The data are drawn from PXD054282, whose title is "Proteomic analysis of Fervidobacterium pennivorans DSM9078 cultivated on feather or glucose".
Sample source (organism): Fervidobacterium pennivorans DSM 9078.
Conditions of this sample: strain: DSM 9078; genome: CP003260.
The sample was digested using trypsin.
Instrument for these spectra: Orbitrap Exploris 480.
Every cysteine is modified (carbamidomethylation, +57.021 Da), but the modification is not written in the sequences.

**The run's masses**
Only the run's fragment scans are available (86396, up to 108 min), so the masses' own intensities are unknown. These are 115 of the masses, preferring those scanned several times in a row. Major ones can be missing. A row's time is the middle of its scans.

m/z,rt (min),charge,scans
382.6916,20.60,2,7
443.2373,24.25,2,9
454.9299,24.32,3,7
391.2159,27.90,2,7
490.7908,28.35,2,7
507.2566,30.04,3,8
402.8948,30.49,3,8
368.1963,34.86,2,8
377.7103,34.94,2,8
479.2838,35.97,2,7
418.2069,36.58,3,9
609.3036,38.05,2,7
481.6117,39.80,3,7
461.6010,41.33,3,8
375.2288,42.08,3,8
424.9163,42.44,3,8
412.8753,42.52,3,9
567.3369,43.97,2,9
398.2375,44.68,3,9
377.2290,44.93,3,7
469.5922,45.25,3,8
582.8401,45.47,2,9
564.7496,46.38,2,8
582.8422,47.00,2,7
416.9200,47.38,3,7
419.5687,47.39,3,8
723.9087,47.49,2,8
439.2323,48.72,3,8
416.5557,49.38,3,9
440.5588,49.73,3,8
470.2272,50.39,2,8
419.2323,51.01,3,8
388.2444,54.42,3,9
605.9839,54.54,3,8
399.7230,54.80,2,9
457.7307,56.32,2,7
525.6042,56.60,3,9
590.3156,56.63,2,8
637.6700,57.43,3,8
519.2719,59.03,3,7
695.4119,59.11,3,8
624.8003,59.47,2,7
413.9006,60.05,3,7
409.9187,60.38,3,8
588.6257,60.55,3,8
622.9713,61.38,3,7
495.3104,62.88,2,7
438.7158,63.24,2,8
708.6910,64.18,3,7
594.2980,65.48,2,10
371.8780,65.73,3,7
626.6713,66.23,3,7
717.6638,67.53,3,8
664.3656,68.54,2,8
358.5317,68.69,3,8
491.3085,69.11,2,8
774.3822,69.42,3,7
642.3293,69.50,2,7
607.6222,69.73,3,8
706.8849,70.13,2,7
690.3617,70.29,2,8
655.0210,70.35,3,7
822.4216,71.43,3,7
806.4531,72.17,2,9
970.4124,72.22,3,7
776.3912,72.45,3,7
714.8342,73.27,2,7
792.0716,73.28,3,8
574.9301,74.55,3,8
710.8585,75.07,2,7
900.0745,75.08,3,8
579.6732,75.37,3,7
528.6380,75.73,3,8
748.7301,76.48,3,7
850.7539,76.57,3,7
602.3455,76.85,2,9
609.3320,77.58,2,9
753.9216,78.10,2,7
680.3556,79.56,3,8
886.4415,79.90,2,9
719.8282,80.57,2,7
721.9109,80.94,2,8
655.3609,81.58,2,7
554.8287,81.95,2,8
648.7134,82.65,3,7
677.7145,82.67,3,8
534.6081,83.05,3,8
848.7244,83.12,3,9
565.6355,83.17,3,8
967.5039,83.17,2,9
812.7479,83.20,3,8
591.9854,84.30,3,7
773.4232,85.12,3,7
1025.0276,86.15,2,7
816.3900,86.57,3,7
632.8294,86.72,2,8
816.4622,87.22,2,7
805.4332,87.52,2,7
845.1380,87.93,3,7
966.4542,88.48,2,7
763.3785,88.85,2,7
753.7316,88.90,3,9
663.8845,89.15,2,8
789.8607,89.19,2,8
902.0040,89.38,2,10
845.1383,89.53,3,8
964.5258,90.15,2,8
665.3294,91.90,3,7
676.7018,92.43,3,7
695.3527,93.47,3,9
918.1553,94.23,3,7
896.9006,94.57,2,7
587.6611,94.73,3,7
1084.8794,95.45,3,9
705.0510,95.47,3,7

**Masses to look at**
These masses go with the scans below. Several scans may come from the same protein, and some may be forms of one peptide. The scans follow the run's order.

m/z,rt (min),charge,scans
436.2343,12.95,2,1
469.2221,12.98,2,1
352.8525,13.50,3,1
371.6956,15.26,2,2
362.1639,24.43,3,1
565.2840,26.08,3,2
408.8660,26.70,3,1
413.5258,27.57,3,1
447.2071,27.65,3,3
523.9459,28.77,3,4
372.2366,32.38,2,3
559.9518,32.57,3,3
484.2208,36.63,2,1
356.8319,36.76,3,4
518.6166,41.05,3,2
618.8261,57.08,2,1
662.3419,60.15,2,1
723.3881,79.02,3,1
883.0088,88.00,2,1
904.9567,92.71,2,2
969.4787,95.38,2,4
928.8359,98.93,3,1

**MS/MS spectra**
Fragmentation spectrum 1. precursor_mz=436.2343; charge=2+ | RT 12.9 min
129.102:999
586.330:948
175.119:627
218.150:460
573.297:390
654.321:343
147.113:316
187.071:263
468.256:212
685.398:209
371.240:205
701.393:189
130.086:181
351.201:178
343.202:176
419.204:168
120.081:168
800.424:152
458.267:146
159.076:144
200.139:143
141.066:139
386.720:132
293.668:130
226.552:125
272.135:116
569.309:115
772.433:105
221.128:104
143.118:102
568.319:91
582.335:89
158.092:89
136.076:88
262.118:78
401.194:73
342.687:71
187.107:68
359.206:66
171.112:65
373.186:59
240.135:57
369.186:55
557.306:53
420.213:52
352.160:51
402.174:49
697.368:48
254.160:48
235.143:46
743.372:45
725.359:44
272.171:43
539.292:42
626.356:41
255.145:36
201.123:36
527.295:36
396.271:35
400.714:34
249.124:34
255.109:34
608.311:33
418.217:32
Best hit: ADVPRDAK, firm, 99%
Protein: Pyruvate, phosphate dikinase (Ferpe_0884, H9UBV4)
Fragment ions: 129.102 is y1-H2O; 586.330 is y5; 218.150 is y2; 654.321 is b6; 147.113 is y1; 187.071 is b2; 468.256 is int. DVPR; 685.398 is y6; 130.086 is y1-NH3; 343.202 is y6(2+); 800.424 is y7; 159.076 is a2; 200.139 is y2-H2O; 293.668 is y5(2+); 569.309 is y5-NH3; 568.319 is y5-H2O; 369.186 is int. PRD; 725.359 is b7; 539.292 is b5; 201.123 is y2-NH3; 400.714 is y7(2+)

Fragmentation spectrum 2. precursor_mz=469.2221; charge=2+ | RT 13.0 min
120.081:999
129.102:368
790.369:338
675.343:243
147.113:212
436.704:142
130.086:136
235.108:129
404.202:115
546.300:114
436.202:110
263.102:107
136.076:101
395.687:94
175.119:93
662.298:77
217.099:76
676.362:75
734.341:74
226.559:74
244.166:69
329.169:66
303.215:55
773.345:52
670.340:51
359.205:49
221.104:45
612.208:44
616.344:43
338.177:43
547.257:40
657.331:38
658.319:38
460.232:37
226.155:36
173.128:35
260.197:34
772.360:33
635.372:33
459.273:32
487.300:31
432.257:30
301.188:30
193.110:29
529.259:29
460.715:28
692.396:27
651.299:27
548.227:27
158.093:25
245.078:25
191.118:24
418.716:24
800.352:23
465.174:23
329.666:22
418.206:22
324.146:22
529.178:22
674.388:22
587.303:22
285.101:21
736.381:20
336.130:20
Best hit: FDENERK, firm, 99%
Protein: Pyruvate, phosphate dikinase (Ferpe_0884, H9UBV4)
Fragment ions: 120.081 is immonium F; 129.102 is y1-H2O; 790.369 is y6; 675.343 is y5; 147.113 is y1; 130.086 is y1-NH3; 235.108 is a2; 546.300 is y4; 263.102 is b2; 395.687 is y6(2+); 329.169 is y5-H2O(2+); 303.215 is y2; 773.345 is y6-NH3; 338.177 is y5(2+); 657.331 is y5-H2O; 658.319 is y5-NH3; 772.360 is y6-H2O; 432.257 is y3; 245.078 is int. DE

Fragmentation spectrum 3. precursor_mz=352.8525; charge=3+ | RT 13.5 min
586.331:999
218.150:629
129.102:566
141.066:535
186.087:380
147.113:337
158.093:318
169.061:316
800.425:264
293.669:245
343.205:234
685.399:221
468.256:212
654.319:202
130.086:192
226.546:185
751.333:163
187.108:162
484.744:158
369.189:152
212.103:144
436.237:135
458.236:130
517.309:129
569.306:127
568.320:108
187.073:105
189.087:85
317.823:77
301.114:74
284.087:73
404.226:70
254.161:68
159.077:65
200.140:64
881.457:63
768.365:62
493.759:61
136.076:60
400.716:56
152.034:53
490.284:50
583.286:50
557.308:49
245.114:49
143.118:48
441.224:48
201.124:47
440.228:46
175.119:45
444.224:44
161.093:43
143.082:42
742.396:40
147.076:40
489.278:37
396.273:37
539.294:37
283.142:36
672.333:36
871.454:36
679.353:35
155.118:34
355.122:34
Relative to scan 1, the neutral mass is about 185.08 Da heavier. Recurring here: scan 1's y1, y2, y5, y5(2+), y6, y6(2+), y7 and y7(2+).
Best hit: ANADVPRDAK, firm, 99%
Protein: Pyruvate, phosphate dikinase (Ferpe_0884, H9UBV4)
Fragment ions: 586.331 is y5; 218.150 is y2; 129.102 is y1-H2O; 186.087 is b2; 147.113 is y1; 158.093 is a2; 169.061 is b2-NH3; 800.425 is y7; 293.669 is y5(2+); 343.205 is y6(2+); 685.399 is y6; 468.256 is int. DVPR; 130.086 is y1-NH3; 484.744 is y9-NH3(2+); 369.189 is int. PRD; 436.237 is y8(2+); 569.306 is y5-NH3; 568.320 is y5-H2O; 187.073 is int. AD; 301.114 is int. NAD; 254.161 is int. PR; 159.077 is int. AD-CO; 200.140 is y2-H2O; 400.716 is y7(2+); 201.124 is y2-NH3; 440.228 is int. PRDA; 489.278 is y4; 355.122 is b4-NH3

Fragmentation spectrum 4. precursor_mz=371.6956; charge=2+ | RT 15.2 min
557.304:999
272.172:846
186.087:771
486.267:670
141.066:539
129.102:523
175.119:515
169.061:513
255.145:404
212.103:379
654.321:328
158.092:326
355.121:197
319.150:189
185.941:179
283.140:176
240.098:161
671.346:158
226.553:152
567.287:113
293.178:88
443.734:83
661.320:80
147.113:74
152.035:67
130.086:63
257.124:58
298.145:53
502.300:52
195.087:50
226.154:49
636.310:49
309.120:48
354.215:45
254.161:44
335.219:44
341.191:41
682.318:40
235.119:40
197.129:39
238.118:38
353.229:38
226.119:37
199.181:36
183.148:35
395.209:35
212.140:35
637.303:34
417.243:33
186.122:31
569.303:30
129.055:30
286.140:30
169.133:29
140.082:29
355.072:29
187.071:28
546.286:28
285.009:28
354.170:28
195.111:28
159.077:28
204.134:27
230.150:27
Against scan 3, this peptide measures about 314.16 Da lighter. Recurring here: scan 3's b2. Moved by the same mass: that scan's y4 to 175.119 (y1 here), y5 to 272.172 (y2 here), y7 to 486.267 (y4 here).
Best hit: ANADVPR, firm, 98%
Protein: Pyruvate, phosphate dikinase (Ferpe_0884, H9UBV4)
Fragment ions: 557.304 is y5; 272.172 is y2; 186.087 is b2; 486.267 is y4; 175.119 is y1; 169.061 is b2-NH3; 255.145 is y2-NH3; 654.321 is y6-NH3; 158.092 is a2; 355.121 is b4-NH3; 240.098 is b3-NH3; 671.346 is y6; 257.124 is b3; 354.215 is y3-NH3; 254.161 is y2-H2O; 197.129 is int. VP; 353.229 is y3-H2O; 286.140 is int. ADV; 169.133 is int. VP-CO; 187.071 is int. AD; 159.077 is int. AD-CO

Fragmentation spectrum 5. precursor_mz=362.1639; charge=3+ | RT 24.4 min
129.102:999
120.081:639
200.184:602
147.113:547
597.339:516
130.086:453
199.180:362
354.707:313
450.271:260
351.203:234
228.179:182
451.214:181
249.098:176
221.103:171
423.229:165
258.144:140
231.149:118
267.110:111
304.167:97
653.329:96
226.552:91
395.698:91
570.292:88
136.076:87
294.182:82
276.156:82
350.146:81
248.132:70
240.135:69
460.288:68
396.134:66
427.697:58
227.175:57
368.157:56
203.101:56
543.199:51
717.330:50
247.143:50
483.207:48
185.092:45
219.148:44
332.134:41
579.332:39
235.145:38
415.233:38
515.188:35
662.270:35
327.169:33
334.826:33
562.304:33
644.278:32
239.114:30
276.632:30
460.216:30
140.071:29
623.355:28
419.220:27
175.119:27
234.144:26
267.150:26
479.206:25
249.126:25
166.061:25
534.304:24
Best hit: TEHM[+15.9949]FFEK, firm, 99%
Protein: Pyruvate, phosphate dikinase (Ferpe_0884, H9UBV4)
Fragment ions: 129.102 is y1-H2O; 120.081 is immonium F; 147.113 is y1; 130.086 is y1-NH3; 249.098 is b4-H2O(2+); 423.229 is y3; 258.144 is y2-H2O; 653.329 is y5-CH4SO; 395.698 is y6-CH4SO(2+); 570.292 is y4; 276.156 is y2; 350.146 is b3-H2O; 427.697 is y6(2+); 368.157 is b3; 203.101 is a2; 717.330 is y5; 515.188 is b4

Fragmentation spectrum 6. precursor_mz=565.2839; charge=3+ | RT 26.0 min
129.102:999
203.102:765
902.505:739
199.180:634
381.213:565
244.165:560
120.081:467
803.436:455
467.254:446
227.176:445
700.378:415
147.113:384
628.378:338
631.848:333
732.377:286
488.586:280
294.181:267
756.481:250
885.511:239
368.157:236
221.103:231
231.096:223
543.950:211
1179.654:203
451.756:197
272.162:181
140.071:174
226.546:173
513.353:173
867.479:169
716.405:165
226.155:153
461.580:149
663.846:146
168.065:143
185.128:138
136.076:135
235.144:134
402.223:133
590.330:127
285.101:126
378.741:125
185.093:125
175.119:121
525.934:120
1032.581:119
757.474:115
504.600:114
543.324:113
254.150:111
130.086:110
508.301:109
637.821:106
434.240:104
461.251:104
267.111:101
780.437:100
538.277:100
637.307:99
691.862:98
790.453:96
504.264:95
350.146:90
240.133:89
Relative to scan 5, this peptide measures about 609.36 Da heavier. Recurring here: that scan's b3 and y1. Moved by the same mass, divided by the ion's charge: that scan's y2 to 885.511 (y7 here), y3 to 1032.581 (y8 here), y4 to 1179.654 (y9 here), y6(2+) to 732.377 (y11(2+) here).
Best hit: TEHM[+15.9949]FFEKDRIPK, firm, 99%
Protein: Pyruvate, phosphate dikinase (Ferpe_0884, H9UBV4)
Fragment ions: 129.102 is y1-H2O; 203.102 is a2; 244.165 is y2; 120.081 is immonium F; 700.378 is y11-CH4SO(2+); 147.113 is y1; 628.378 is y5; 631.848 is y10-CH4SO(2+); 732.377 is y11(2+); 488.586 is y11(3+); 756.481 is y6; 885.511 is y7; 368.157 is b3; 231.096 is b2; 543.950 is precursor-CH4SO(3+); 1179.654 is y9; 513.353 is y4; 226.155 is y2-H2O; 663.846 is y10(2+); 590.330 is y9(2+); 378.741 is y6(2+); 1032.581 is y8; 130.086 is y1-NH3; 350.146 is b3-H2O

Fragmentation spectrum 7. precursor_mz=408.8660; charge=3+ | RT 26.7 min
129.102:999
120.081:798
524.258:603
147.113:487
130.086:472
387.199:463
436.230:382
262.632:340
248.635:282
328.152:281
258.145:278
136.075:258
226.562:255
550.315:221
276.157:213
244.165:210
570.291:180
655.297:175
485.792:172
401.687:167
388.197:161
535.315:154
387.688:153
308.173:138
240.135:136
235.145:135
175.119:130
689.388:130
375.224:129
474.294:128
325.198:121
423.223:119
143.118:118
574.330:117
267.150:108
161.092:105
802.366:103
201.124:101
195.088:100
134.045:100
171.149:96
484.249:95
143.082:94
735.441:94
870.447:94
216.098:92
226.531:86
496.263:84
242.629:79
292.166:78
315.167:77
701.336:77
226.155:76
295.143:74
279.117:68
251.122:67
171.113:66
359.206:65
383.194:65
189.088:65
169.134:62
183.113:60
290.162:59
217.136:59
Compared with scan 5, this peptide measures about 140.11 Da heavier. Recurring here: that scan's y1, y2, y3 and y4. Shifted by that mass: that scan's b4 to 655.297 (b5 here).
Best hit: RTEHMFFEK, firm, 99%
Protein: Pyruvate, phosphate dikinase (Ferpe_0884, H9UBV4)
Fragment ions: 129.102 is y1-H2O; 120.081 is immonium F; 524.258 is b4; 147.113 is y1; 130.086 is y1-NH3; 387.199 is b3; 262.632 is b4(2+); 328.152 is b5(2+); 258.145 is y2-H2O; 276.157 is y2; 570.291 is y4; 655.297 is b5; 401.687 is b6(2+); 423.223 is y3; 267.150 is int. FF-CO; 802.366 is b6; 496.263 is a4; 701.336 is y5; 295.143 is int. FF; 279.117 is int. MF; 251.122 is int. MF-CO; 359.206 is a3

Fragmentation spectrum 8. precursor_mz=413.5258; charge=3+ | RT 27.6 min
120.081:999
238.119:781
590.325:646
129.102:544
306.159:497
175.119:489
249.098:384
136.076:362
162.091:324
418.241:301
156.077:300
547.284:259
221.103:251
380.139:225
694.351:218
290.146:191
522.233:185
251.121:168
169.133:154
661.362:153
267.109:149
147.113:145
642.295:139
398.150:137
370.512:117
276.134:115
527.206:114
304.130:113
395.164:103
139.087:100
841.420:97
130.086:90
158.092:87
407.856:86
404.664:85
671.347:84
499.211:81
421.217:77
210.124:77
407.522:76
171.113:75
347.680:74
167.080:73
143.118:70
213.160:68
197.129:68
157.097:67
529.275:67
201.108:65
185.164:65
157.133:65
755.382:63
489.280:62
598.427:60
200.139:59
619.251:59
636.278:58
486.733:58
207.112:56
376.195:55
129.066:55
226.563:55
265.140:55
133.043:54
Best hit: EHMFFEKDR, firm, 99%
Protein: Pyruvate, phosphate dikinase (Ferpe_0884, H9UBV4)
Fragment ions: 120.081 is immonium F; 175.119 is y1; 249.098 is b2-H2O; 418.241 is y3; 547.284 is y4; 380.139 is b3-H2O; 694.351 is y5; 290.146 is y2; 267.109 is b2; 398.150 is b3; 370.512 is y8(3+); 527.206 is b4-H2O; 841.420 is y6; 158.092 is y1-NH3; 407.856 is precursor-H2O(3+) isotope; 421.217 is y6(2+); 407.522 is precursor-H2O(3+); 347.680 is y5(2+); 529.275 is y4-H2O; 201.108 is y3-NH3(2+); 486.733 is y7(2+); 265.140 is y4-H2O(2+)

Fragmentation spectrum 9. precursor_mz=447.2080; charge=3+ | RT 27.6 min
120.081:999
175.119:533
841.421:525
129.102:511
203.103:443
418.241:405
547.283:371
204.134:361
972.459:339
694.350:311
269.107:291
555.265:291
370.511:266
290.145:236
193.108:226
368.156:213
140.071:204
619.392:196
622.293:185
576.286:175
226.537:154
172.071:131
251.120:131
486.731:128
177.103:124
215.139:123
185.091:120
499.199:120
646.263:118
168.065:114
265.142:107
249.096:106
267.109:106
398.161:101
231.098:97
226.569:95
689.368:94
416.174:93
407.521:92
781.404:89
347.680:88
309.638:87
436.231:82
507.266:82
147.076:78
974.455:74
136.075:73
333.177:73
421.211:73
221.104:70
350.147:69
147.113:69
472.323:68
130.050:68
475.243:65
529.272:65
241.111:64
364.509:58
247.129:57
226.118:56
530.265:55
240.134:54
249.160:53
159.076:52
Relative to scan 8, the neutral mass is about 101.05 Da heavier. Recurring here: that scan's y3, y4, y5, y5(2+), y6, y6(2+), y7(2+) and y8(3+). Shifted by that mass: scan 8's b2 to 368.156 (b3 here), b3 to 499.199 (b4 here).
Best hit: TEHMFFEKDR, firm, 99%
Protein: Pyruvate, phosphate dikinase (Ferpe_0884, H9UBV4)
Fragment ions: 120.081 is immonium F; 175.119 is y1; 841.421 is y6; 203.103 is a2; 418.241 is y3; 547.283 is y4; 972.459 is y7; 694.350 is y5; 269.107 is int. HM; 555.265 is y8(2+); 370.511 is y8(3+); 290.145 is y2; 368.156 is b3; 486.731 is y7(2+); 499.199 is b4; 646.263 is b5; 265.142 is y4-H2O(2+); 249.096 is int. EH-H2O; 267.109 is int. EH; 231.098 is b2; 416.174 is int. HMF; 347.680 is y5(2+); 421.211 is y6(2+); 350.147 is b3-H2O; 529.272 is y4-H2O; 241.111 is int. HM-CO

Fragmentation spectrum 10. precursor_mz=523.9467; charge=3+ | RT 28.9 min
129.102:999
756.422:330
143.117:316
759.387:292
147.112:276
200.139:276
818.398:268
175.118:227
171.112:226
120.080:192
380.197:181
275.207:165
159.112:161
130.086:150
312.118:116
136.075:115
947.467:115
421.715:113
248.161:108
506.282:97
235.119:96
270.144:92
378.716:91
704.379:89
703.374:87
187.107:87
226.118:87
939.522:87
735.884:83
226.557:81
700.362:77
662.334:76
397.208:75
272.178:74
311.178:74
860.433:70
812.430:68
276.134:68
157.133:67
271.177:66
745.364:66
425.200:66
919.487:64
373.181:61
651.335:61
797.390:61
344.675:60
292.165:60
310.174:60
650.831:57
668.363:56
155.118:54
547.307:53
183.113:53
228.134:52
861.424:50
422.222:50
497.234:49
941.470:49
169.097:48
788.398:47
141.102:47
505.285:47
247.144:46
Best hit: VAVDM[+15.9949]VHEGLIDKK, good, 90%
Protein: Pyruvate, phosphate dikinase (Ferpe_0884, H9UBV4)
Fragment ions: 129.102 is y1-H2O; 143.117 is a2; 147.112 is y1; 171.112 is b2; 275.207 is y2; 130.086 is y1-NH3; 187.107 is y3-NH3(2+); 939.522 is y8; 735.884 is y13(2+); 700.362 is y12(2+); 651.335 is y11(2+) isotope; 650.831 is y11(2+); 668.363 is y12-CH4SO(2+)

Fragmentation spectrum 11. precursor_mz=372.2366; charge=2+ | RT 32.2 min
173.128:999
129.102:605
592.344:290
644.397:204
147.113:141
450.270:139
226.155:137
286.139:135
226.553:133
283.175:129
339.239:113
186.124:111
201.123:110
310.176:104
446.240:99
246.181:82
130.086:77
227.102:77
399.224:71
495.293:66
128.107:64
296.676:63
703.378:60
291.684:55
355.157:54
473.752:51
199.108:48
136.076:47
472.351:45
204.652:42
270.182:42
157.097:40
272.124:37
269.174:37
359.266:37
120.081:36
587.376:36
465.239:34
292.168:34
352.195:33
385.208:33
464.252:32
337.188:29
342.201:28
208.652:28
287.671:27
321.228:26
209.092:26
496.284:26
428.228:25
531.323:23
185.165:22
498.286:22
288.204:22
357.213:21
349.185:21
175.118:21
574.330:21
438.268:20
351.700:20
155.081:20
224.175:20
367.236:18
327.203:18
Best hit: VGDIIVK, firm, 99%
Protein: Pyruvate, phosphate dikinase (Ferpe_0884, H9UBV4)
Fragment ions: 129.102 is a2; 644.397 is y6; 147.113 is y1; 286.139 is int. GDI; 246.181 is y2; 130.086 is y1-NH3; 399.224 is int. GDII; 472.351 is y4; 157.097 is b2; 272.124 is b3; 359.266 is y3; 587.376 is y5; 385.208 is b4; 342.201 is int. DII; 357.213 is a4

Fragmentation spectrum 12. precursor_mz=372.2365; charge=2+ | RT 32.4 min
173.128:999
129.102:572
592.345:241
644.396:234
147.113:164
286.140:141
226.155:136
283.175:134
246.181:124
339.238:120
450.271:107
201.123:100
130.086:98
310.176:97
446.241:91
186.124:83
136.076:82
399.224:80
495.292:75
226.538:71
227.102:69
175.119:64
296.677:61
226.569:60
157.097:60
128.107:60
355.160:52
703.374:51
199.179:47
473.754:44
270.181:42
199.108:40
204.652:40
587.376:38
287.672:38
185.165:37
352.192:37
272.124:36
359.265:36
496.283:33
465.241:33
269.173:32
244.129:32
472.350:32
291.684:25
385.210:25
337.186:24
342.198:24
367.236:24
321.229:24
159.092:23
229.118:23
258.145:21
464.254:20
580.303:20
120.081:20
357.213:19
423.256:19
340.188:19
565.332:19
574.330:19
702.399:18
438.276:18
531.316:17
The same precursor as scan 11 and at about the same time. The peaks in common include scan 11's b3, b4, y1, y2, y3, y4, y5 and y6.
Best hit: VGDIIVK, firm, 99%
Protein: Pyruvate, phosphate dikinase (Ferpe_0884, H9UBV4)
Fragment ions: 129.102 is a2; 644.396 is y6; 147.113 is y1; 286.140 is int. GDI; 246.181 is y2; 130.086 is y1-NH3; 399.224 is int. GDII; 157.097 is b2; 587.376 is y5; 272.124 is b3; 359.265 is y3; 244.129 is a3; 472.350 is y4; 385.210 is b4; 357.213 is a4

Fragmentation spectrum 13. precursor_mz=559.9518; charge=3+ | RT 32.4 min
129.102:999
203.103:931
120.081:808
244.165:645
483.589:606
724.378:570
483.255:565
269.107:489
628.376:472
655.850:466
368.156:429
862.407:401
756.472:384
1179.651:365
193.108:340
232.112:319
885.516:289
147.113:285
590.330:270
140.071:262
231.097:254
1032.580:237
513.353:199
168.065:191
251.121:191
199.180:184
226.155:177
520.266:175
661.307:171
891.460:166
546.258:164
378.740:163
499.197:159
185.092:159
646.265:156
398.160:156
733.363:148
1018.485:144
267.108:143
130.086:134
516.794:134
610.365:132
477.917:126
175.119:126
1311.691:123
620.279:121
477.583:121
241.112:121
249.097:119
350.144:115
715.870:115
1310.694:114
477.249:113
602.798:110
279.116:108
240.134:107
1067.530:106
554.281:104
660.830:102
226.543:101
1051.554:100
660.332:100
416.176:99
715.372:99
Relative to scan 6, this peptide measures about 16.00 Da lighter. Shared peaks include scan 6's y4, y5, y6, y6(2+), y7, y8, y9 and y9(2+). Moved by the same mass, divided by the ion's charge: that scan's y10(2+) to 655.850, y11(2+) to 724.378, y11(3+) to 483.255.
Best hit: TEHMFFEKDRIPK, firm, 99%
Protein: Pyruvate, phosphate dikinase (Ferpe_0884, H9UBV4)
Fragment ions: 129.102 is y1-H2O; 203.103 is a2; 120.081 is immonium F; 244.165 is y2; 483.589 is y11(3+) isotope; 724.378 is y11(2+); 483.255 is y11(3+); 269.107 is int. HM; 628.376 is y5; 655.850 is y10(2+); 368.156 is b3; 756.472 is y6; 1179.651 is y9; 885.516 is y7; 147.113 is y1; 590.330 is y9(2+); 231.097 is b2; 1032.580 is y8; 513.353 is y4; 251.121 is int. MF-CO; 226.155 is y2-H2O; 661.307 is b10(2+); 378.740 is y6(2+); 499.197 is b4; 646.265 is b5; 267.108 is int. EH; 130.086 is y1-NH3; 516.794 is y8(2+); 610.365 is y5-H2O; 1311.691 is y10 isotope; 241.112 is int. HM-CO; 249.097 is int. EH-H2O; 350.144 is b3-H2O; 715.870 is y11-NH3(2+); 1310.694 is y10; 279.116 is int. MF; 554.281 is precursor-NH3(3+); 416.176 is int. HMF; 715.372 is y11-H2O(2+)

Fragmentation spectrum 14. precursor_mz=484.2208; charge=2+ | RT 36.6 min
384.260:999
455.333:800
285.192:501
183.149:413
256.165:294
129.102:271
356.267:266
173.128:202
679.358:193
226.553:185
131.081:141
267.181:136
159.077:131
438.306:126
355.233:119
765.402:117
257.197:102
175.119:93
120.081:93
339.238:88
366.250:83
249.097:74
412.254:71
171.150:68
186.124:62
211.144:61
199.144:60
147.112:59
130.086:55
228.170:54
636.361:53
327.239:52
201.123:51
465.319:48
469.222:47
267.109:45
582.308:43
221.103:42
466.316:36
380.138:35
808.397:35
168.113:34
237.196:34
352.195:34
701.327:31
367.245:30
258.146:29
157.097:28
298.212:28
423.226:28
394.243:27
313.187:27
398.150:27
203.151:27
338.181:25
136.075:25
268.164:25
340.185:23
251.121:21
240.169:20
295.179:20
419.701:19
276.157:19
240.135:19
Relative to scan 7, the neutral mass is about 257.15 Da lighter. Shared peaks include that scan's y1, y2, y3 and y5. Moved by the same mass: scan 7's b4 to 267.109 (b2 here), b5 to 398.150 (b3 here).
Best hit: EHMFFEK, fair, 80% / other, speculative, 20%
Protein: Pyruvate, phosphate dikinase (Ferpe_0884, H9UBV4), if the peptide is right
Fragment ions: 129.102 is y1-H2O; 120.081 is immonium F; 249.097 is b2-H2O; 147.112 is y1; 130.086 is y1-NH3; 267.109 is b2; 380.138 is b3-H2O; 701.327 is y5; 258.146 is y2-H2O; 423.226 is y3; 398.150 is b3; 419.701 is y6(2+); 276.157 is y2

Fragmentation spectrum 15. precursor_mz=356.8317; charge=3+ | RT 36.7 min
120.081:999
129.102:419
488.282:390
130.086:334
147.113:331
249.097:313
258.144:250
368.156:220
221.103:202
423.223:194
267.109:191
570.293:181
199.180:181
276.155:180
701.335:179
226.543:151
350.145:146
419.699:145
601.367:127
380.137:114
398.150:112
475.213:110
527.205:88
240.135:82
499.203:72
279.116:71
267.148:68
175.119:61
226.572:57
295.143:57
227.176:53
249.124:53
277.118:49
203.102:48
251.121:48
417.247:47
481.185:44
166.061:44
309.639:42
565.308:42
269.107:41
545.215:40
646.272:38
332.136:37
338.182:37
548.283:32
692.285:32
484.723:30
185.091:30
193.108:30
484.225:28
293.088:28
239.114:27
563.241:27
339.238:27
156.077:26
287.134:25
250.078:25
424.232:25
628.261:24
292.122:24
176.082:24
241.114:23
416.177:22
Against scan 5, the neutral mass is about 16.00 Da lighter. Recurring here: scan 5's b3, y1, y2, y3 and y4. Moved by the same mass, divided by the ion's charge: scan 5's b4 to 499.203, y5 to 701.335, y6(2+) to 419.699.
Best hit: TEHMFFEK, firm, 99%
Protein: Pyruvate, phosphate dikinase (Ferpe_0884, H9UBV4)
Fragment ions: 120.081 is immonium F; 129.102 is y1-H2O; 130.086 is y1-NH3; 147.113 is y1; 249.097 is int. EH-H2O; 258.144 is y2-H2O; 368.156 is b3; 423.223 is y3; 267.109 is int. EH; 570.293 is y4; 276.155 is y2; 701.335 is y5; 350.145 is b3-H2O; 419.699 is y6(2+); 380.137 is int. EHM-H2O; 398.150 is int. EHM; 475.213 is y7-H2O(2+); 499.203 is b4; 279.116 is int. MF; 267.148 is int. FF-CO; 295.143 is int. FF; 249.124 is int. FE-CO; 277.118 is int. FE; 203.102 is a2; 251.121 is int. MF-CO; 481.185 is b4-H2O; 269.107 is int. HM; 545.215 is int. EHMF; 646.272 is b5; 484.723 is y7(2+) isotope; 484.225 is y7(2+); 239.114 is int. EH-CO; 563.241 is int. HMFF; 628.261 is b5-H2O; 416.177 is int. HMF

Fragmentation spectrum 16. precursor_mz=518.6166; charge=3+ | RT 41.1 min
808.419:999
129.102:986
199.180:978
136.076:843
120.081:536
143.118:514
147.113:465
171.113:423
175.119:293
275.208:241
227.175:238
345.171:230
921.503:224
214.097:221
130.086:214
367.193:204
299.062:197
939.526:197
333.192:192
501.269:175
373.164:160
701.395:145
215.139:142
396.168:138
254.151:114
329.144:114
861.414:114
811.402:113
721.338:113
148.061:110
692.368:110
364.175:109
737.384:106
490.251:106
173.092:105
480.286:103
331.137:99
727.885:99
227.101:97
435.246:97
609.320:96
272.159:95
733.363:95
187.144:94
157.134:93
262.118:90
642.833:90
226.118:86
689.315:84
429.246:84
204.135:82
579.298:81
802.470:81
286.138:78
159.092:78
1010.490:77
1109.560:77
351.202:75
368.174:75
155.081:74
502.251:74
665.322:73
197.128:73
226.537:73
Compared with scan 10, this peptide measures about 15.99 Da lighter. Shared peaks include that scan's b2, y1, y2 and y8. Shifted by that mass, divided by the ion's charge: scan 10's y11(2+) to 642.833, y12(2+) to 692.368, y13(2+) to 727.885.
Best hit: VAVDMVHEGLIDKK, firm, 99%
Protein: Pyruvate, phosphate dikinase (Ferpe_0884, H9UBV4)
Fragment ions: 129.102 is y1-H2O; 143.118 is a2; 147.113 is y1; 171.113 is b2; 275.208 is y2; 130.086 is y1-NH3; 367.193 is b4-H2O; 939.526 is y8; 692.368 is y12(2+); 727.885 is y13(2+); 642.833 is y11(2+); 802.470 is y7; 286.138 is int. AVD; 368.174 is int. MVH
Another precursor seems to contribute: IIAQEIGYK (2+, m/z 517.80): 227.175 is b2; 609.320 is y5; 737.384 is y6; 808.419 is y7; 921.503 is y8

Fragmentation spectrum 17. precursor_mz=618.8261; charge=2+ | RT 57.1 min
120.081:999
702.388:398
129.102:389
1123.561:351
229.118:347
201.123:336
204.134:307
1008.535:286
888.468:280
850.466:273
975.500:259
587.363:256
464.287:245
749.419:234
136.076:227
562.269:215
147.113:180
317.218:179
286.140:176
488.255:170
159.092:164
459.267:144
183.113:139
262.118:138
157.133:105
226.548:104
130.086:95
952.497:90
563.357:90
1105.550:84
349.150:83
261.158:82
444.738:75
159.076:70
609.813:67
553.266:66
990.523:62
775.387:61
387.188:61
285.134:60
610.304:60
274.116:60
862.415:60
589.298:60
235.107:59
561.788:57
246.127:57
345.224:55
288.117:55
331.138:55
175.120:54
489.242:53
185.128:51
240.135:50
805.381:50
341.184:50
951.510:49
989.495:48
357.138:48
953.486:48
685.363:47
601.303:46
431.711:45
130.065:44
Best hit: IDGTTGEVFLGK, firm, 99%
Protein: Pyruvate, phosphate dikinase (Ferpe_0884, H9UBV4)
Fragment ions: 120.081 is immonium F; 129.102 is y1-H2O; 1123.561 is y11; 229.118 is b2; 201.123 is a2; 204.134 is y2; 1008.535 is y10; 850.466 is y8; 464.287 is y4; 749.419 is y7; 147.113 is y1; 317.218 is y3; 286.140 is b3; 130.086 is y1-NH3; 563.357 is y5; 1105.550 is y11-H2O; 261.158 is int. FL; 159.076 is int. GT; 990.523 is y10-H2O; 387.188 is b4; 288.117 is int. TGE; 951.510 is y9

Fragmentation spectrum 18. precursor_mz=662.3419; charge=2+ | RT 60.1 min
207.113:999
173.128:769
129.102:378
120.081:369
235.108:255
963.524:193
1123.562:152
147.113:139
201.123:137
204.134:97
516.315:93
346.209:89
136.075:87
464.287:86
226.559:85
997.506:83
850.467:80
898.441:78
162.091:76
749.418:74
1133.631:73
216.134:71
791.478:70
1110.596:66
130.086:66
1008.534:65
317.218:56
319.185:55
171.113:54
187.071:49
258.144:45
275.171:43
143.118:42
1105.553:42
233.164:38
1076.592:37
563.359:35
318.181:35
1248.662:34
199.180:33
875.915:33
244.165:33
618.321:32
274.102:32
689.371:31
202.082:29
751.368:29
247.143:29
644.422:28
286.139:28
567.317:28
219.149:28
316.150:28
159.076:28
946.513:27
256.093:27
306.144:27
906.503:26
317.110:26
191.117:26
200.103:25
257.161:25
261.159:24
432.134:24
Relative to scan 17, the neutral mass is about 87.03 Da heavier. Recurring here: that scan's y2, y3, y4, y5, y7, y8, y10 and y11. Shifted by that mass: scan 17's b2 to 316.150 (b3 here).
Best hit: SIDGTTGEVFLGK, firm, 99%
Protein: Pyruvate, phosphate dikinase (Ferpe_0884, H9UBV4)
Fragment ions: 173.128 is a2; 129.102 is y1-H2O; 120.081 is immonium F; 1123.562 is y11; 147.113 is y1; 201.123 is b2; 204.134 is y2; 464.287 is y4; 850.467 is y8; 749.418 is y7; 130.086 is y1-NH3; 1008.534 is y10; 317.218 is y3; 1105.553 is y11-H2O; 563.359 is y5; 318.181 is int. FLG; 274.102 is int. DGT; 286.139 is int. IDG; 316.150 is b3; 256.093 is int. DGT-H2O

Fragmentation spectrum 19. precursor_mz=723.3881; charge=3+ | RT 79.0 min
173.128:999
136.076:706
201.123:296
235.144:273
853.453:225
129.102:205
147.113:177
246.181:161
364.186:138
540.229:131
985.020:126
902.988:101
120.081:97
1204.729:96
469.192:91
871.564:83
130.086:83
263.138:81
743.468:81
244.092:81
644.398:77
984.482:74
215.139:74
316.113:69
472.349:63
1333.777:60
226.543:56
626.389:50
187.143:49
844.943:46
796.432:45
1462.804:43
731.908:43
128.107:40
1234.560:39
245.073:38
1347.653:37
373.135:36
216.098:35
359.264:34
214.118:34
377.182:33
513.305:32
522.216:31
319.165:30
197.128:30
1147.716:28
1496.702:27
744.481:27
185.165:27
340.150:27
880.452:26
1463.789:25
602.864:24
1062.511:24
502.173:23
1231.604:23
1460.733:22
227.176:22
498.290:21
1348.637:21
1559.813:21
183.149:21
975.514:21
Relative to scan 11, this peptide measures about 1424.68 Da heavier. Shared peaks include that scan's y1, y2, y3, y4 and y6.
Best hit: SIYVNEEEGYLKVGDIIVK, firm, 99%
Protein: Pyruvate, phosphate dikinase (Ferpe_0884, H9UBV4)
Fragment ions: 173.128 is a2; 136.076 is immonium Y; 201.123 is b2; 235.144 is int. YV-CO; 853.453 is y15(2+); 129.102 is y1-H2O; 147.113 is y1; 246.181 is y2; 364.186 is b3; 902.988 is y16(2+); 1204.729 is y11; 871.564 is y8; 130.086 is y1-NH3; 263.138 is int. YV; 743.468 is y7; 244.092 is int. NE; 644.398 is y6; 316.113 is int. EEG; 472.349 is y4; 1333.777 is y12; 626.389 is y6-H2O; 844.943 is y15-NH3(2+); 796.432 is y14(2+); 1462.804 is y13; 731.908 is y13(2+); 373.135 is int. NEE; 216.098 is int. NE-CO; 359.264 is y3; 214.118 is int. VN; 377.182 is int. YVN; 1147.716 is y10; 602.864 is y11(2+); 227.176 is int. II; 975.514 is y17-H2O(2+)

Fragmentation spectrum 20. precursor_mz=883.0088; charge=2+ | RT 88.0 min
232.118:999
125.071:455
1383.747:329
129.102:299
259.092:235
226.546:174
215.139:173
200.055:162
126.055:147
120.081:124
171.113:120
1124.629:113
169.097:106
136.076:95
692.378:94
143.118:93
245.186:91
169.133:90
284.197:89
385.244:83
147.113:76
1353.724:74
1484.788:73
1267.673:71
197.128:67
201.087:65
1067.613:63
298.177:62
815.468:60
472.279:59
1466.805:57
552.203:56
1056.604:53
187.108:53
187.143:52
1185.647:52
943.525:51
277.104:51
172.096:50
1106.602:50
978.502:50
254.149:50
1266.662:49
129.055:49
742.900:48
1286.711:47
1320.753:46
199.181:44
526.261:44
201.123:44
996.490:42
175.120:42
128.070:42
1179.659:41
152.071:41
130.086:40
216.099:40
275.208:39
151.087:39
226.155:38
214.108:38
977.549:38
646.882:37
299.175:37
Best hit: ITTVKPQGLEGPVAELL, good, 85% / other, speculative, 15%
Protein: Pyruvate, phosphate dikinase (Ferpe_0884, H9UBV4)
Fragment ions: 215.139 is b2; 1124.629 is b11; 245.186 is y2; 197.128 is b2-H2O; 1067.613 is b10; 298.177 is b3-H2O; 187.143 is a2; 1320.753 is b13

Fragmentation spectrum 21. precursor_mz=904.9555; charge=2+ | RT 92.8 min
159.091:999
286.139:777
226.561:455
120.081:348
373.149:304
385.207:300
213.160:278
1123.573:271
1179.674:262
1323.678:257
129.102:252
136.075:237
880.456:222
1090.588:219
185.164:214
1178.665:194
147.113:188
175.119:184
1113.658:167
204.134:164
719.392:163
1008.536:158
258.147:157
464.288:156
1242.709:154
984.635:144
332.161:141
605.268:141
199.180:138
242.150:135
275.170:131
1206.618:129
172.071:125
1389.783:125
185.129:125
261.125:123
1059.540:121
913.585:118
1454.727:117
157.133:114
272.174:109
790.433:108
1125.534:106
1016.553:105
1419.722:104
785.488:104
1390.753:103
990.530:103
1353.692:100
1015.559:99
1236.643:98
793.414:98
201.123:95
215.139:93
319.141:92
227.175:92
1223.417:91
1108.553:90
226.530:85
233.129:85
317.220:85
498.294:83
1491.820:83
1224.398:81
Relative to scan 18, this peptide measures about 485.23 Da heavier. The peaks in common include that scan's y1, y2, y3, y4, y10 and y11.
Best hit: GEWLSIDGTTGEVFLGK, firm, 99%
Protein: Pyruvate, phosphate dikinase (Ferpe_0884, H9UBV4)
Fragment ions: 159.091 is immonium W; 286.139 is int. IDG; 120.081 is immonium F; 373.149 is b3; 1123.573 is y11; 1323.678 is y13; 129.102 is y1-H2O; 147.113 is y1; 204.134 is y2; 1008.536 is y10; 464.288 is y4; 1419.722 is y14-NH3; 990.530 is y10-H2O; 1236.643 is y12; 317.220 is y3

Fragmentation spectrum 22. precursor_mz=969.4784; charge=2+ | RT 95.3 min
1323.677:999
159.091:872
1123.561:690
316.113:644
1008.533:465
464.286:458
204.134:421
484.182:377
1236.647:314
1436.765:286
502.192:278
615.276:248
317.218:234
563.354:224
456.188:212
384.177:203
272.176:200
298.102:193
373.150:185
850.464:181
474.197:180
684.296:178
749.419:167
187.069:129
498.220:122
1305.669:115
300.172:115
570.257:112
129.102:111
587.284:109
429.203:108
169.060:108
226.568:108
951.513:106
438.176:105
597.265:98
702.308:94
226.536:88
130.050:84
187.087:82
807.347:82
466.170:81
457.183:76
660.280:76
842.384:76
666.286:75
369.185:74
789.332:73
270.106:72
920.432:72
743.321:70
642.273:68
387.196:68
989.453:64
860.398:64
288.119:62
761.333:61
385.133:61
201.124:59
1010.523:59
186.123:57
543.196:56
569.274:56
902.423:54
Compared with scan 21, this peptide measures about 129.05 Da heavier. Recurring here: scan 21's y2, y3, y4, y10, y11, y12 and y13. Shifted by that mass: scan 21's b3 to 502.192 (b4 here).
Best hit: EGEWLSIDGTTGEVFLGK, firm, 99%
Protein: Pyruvate, phosphate dikinase (Ferpe_0884, H9UBV4)
Fragment ions: 1323.677 is y13; 159.091 is immonium W; 1123.561 is y11; 316.113 is b3; 1008.533 is y10; 464.286 is y4; 204.134 is y2; 484.182 is b4-H2O; 1236.647 is y12; 1436.765 is y14; 502.192 is b4; 615.276 is b5; 317.218 is y3; 563.354 is y5; 272.176 is int. WL-CO; 298.102 is b3-H2O; 373.150 is int. GEW; 850.464 is y8; 474.197 is a4; 684.296 is b6-H2O; 749.419 is y7; 187.069 is b2; 1305.669 is y13-H2O; 300.172 is int. WL; 129.102 is y1-H2O; 587.284 is a5; 169.060 is b2-H2O; 951.513 is y9; 597.265 is b5-H2O; 702.308 is b6; 288.119 is a3; 201.124 is int. LS; 186.123 is y2-H2O

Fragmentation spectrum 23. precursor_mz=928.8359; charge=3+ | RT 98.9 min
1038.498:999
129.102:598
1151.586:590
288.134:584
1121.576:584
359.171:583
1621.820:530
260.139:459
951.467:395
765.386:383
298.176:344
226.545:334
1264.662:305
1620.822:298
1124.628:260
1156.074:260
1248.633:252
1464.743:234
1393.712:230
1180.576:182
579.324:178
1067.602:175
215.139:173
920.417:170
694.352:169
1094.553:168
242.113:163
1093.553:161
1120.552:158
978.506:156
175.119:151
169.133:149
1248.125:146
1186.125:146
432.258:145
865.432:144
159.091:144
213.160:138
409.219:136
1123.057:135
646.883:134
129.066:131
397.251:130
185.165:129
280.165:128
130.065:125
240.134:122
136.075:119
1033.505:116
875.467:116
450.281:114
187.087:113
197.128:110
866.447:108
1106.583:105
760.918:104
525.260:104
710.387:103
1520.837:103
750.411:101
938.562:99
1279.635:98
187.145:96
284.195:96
Compared with scan 20, this peptide measures about 1019.48 Da heavier. Recurring here: that scan's b2, b10 and b11. Shifted by that mass: scan 20's y2 to 1264.662 (y10 here).
Best hit: ITTVKPQGLEGPVAELLSWADEFRK, firm, 99%
Protein: Pyruvate, phosphate dikinase (Ferpe_0884, H9UBV4)
Fragment ions: 1038.498 is y8; 129.102 is y1-H2O; 1151.586 is y9; 1121.576 is y20(2+); 951.467 is y7; 765.386 is y6; 298.176 is b3-H2O; 1264.662 is y10; 1124.628 is b11; 1464.743 is y12; 1393.712 is y11; 579.324 is y4; 1067.602 is b10; 215.139 is b2; 694.352 is y5; 159.091 is immonium W; 450.281 is y3; 197.128 is b2-H2O; 760.918 is b15(2+); 1520.837 is b15; 938.562 is b9; 187.145 is a2
Another precursor seems to contribute: IVAVSDVSGGLYNENGLDIDDLIAYR (3+, m/z 927.80): 175.119 is y1; 213.160 is b2; 284.195 is b3; 409.219 is y3; 750.411 is y6; 1093.553 is y9

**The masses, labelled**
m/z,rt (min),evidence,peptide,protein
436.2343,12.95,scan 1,ADVPRDAK,"Pyruvate, phosphate dikinase (H9UBV4)"
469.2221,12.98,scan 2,FDENERK,"Pyruvate, phosphate dikinase (H9UBV4)"
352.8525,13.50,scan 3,ANADVPRDAK,"Pyruvate, phosphate dikinase (H9UBV4)"
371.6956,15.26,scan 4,ANADVPR,"Pyruvate, phosphate dikinase (H9UBV4)"
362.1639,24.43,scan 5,TEHM[+15.9949]FFEK,"Pyruvate, phosphate dikinase (H9UBV4)"
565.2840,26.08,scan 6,TEHM[+15.9949]FFEKDRIPK,"Pyruvate, phosphate dikinase (H9UBV4)"
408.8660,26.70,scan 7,RTEHMFFEK,"Pyruvate, phosphate dikinase (H9UBV4)"
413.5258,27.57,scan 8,EHMFFEKDR,"Pyruvate, phosphate dikinase (H9UBV4)"
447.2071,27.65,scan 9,TEHMFFEKDR,"Pyruvate, phosphate dikinase (H9UBV4)"
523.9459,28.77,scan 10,VAVDM[+15.9949]VHEGLIDKK,"Pyruvate, phosphate dikinase (H9UBV4)"
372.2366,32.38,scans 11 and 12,VGDIIVK,"Pyruvate, phosphate dikinase (H9UBV4)"
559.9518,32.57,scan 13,TEHMFFEKDRIPK,"Pyruvate, phosphate dikinase (H9UBV4)"
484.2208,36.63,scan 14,EHMFFEK (uncertain),"Pyruvate, phosphate dikinase (H9UBV4), if the peptide is right"
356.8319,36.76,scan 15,TEHMFFEK,"Pyruvate, phosphate dikinase (H9UBV4)"
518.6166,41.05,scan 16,VAVDMVHEGLIDKK,"Pyruvate, phosphate dikinase (H9UBV4)"
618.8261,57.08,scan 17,IDGTTGEVFLGK,"Pyruvate, phosphate dikinase (H9UBV4)"
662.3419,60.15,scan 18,SIDGTTGEVFLGK,"Pyruvate, phosphate dikinase (H9UBV4)"
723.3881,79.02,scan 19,SIYVNEEEGYLKVGDIIVK,"Pyruvate, phosphate dikinase (H9UBV4)"
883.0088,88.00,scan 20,ITTVKPQGLEGPVAELL,"Pyruvate, phosphate dikinase (H9UBV4)"
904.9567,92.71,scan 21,GEWLSIDGTTGEVFLGK,"Pyruvate, phosphate dikinase (H9UBV4)"
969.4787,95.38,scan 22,EGEWLSIDGTTGEVFLGK,"Pyruvate, phosphate dikinase (H9UBV4)"
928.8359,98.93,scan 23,ITTVKPQGLEGPVAELLSWADEFRK,"Pyruvate, phosphate dikinase (H9UBV4)"

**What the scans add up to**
- Scans 1, 2, 3, 4, 5, 6, 7, 8, 9, 10, 11, 12, 13, 15, 16, 17, 18, 19, 20, 21, 22 and 23: 18 peptides of Pyruvate, phosphate dikinase (Ferpe_0884, H9UBV4). These scans cover residues 354-367, 386-392, 478-539, 544-553 and 567-580 of its 881 residues. Scan 14 may belong here too.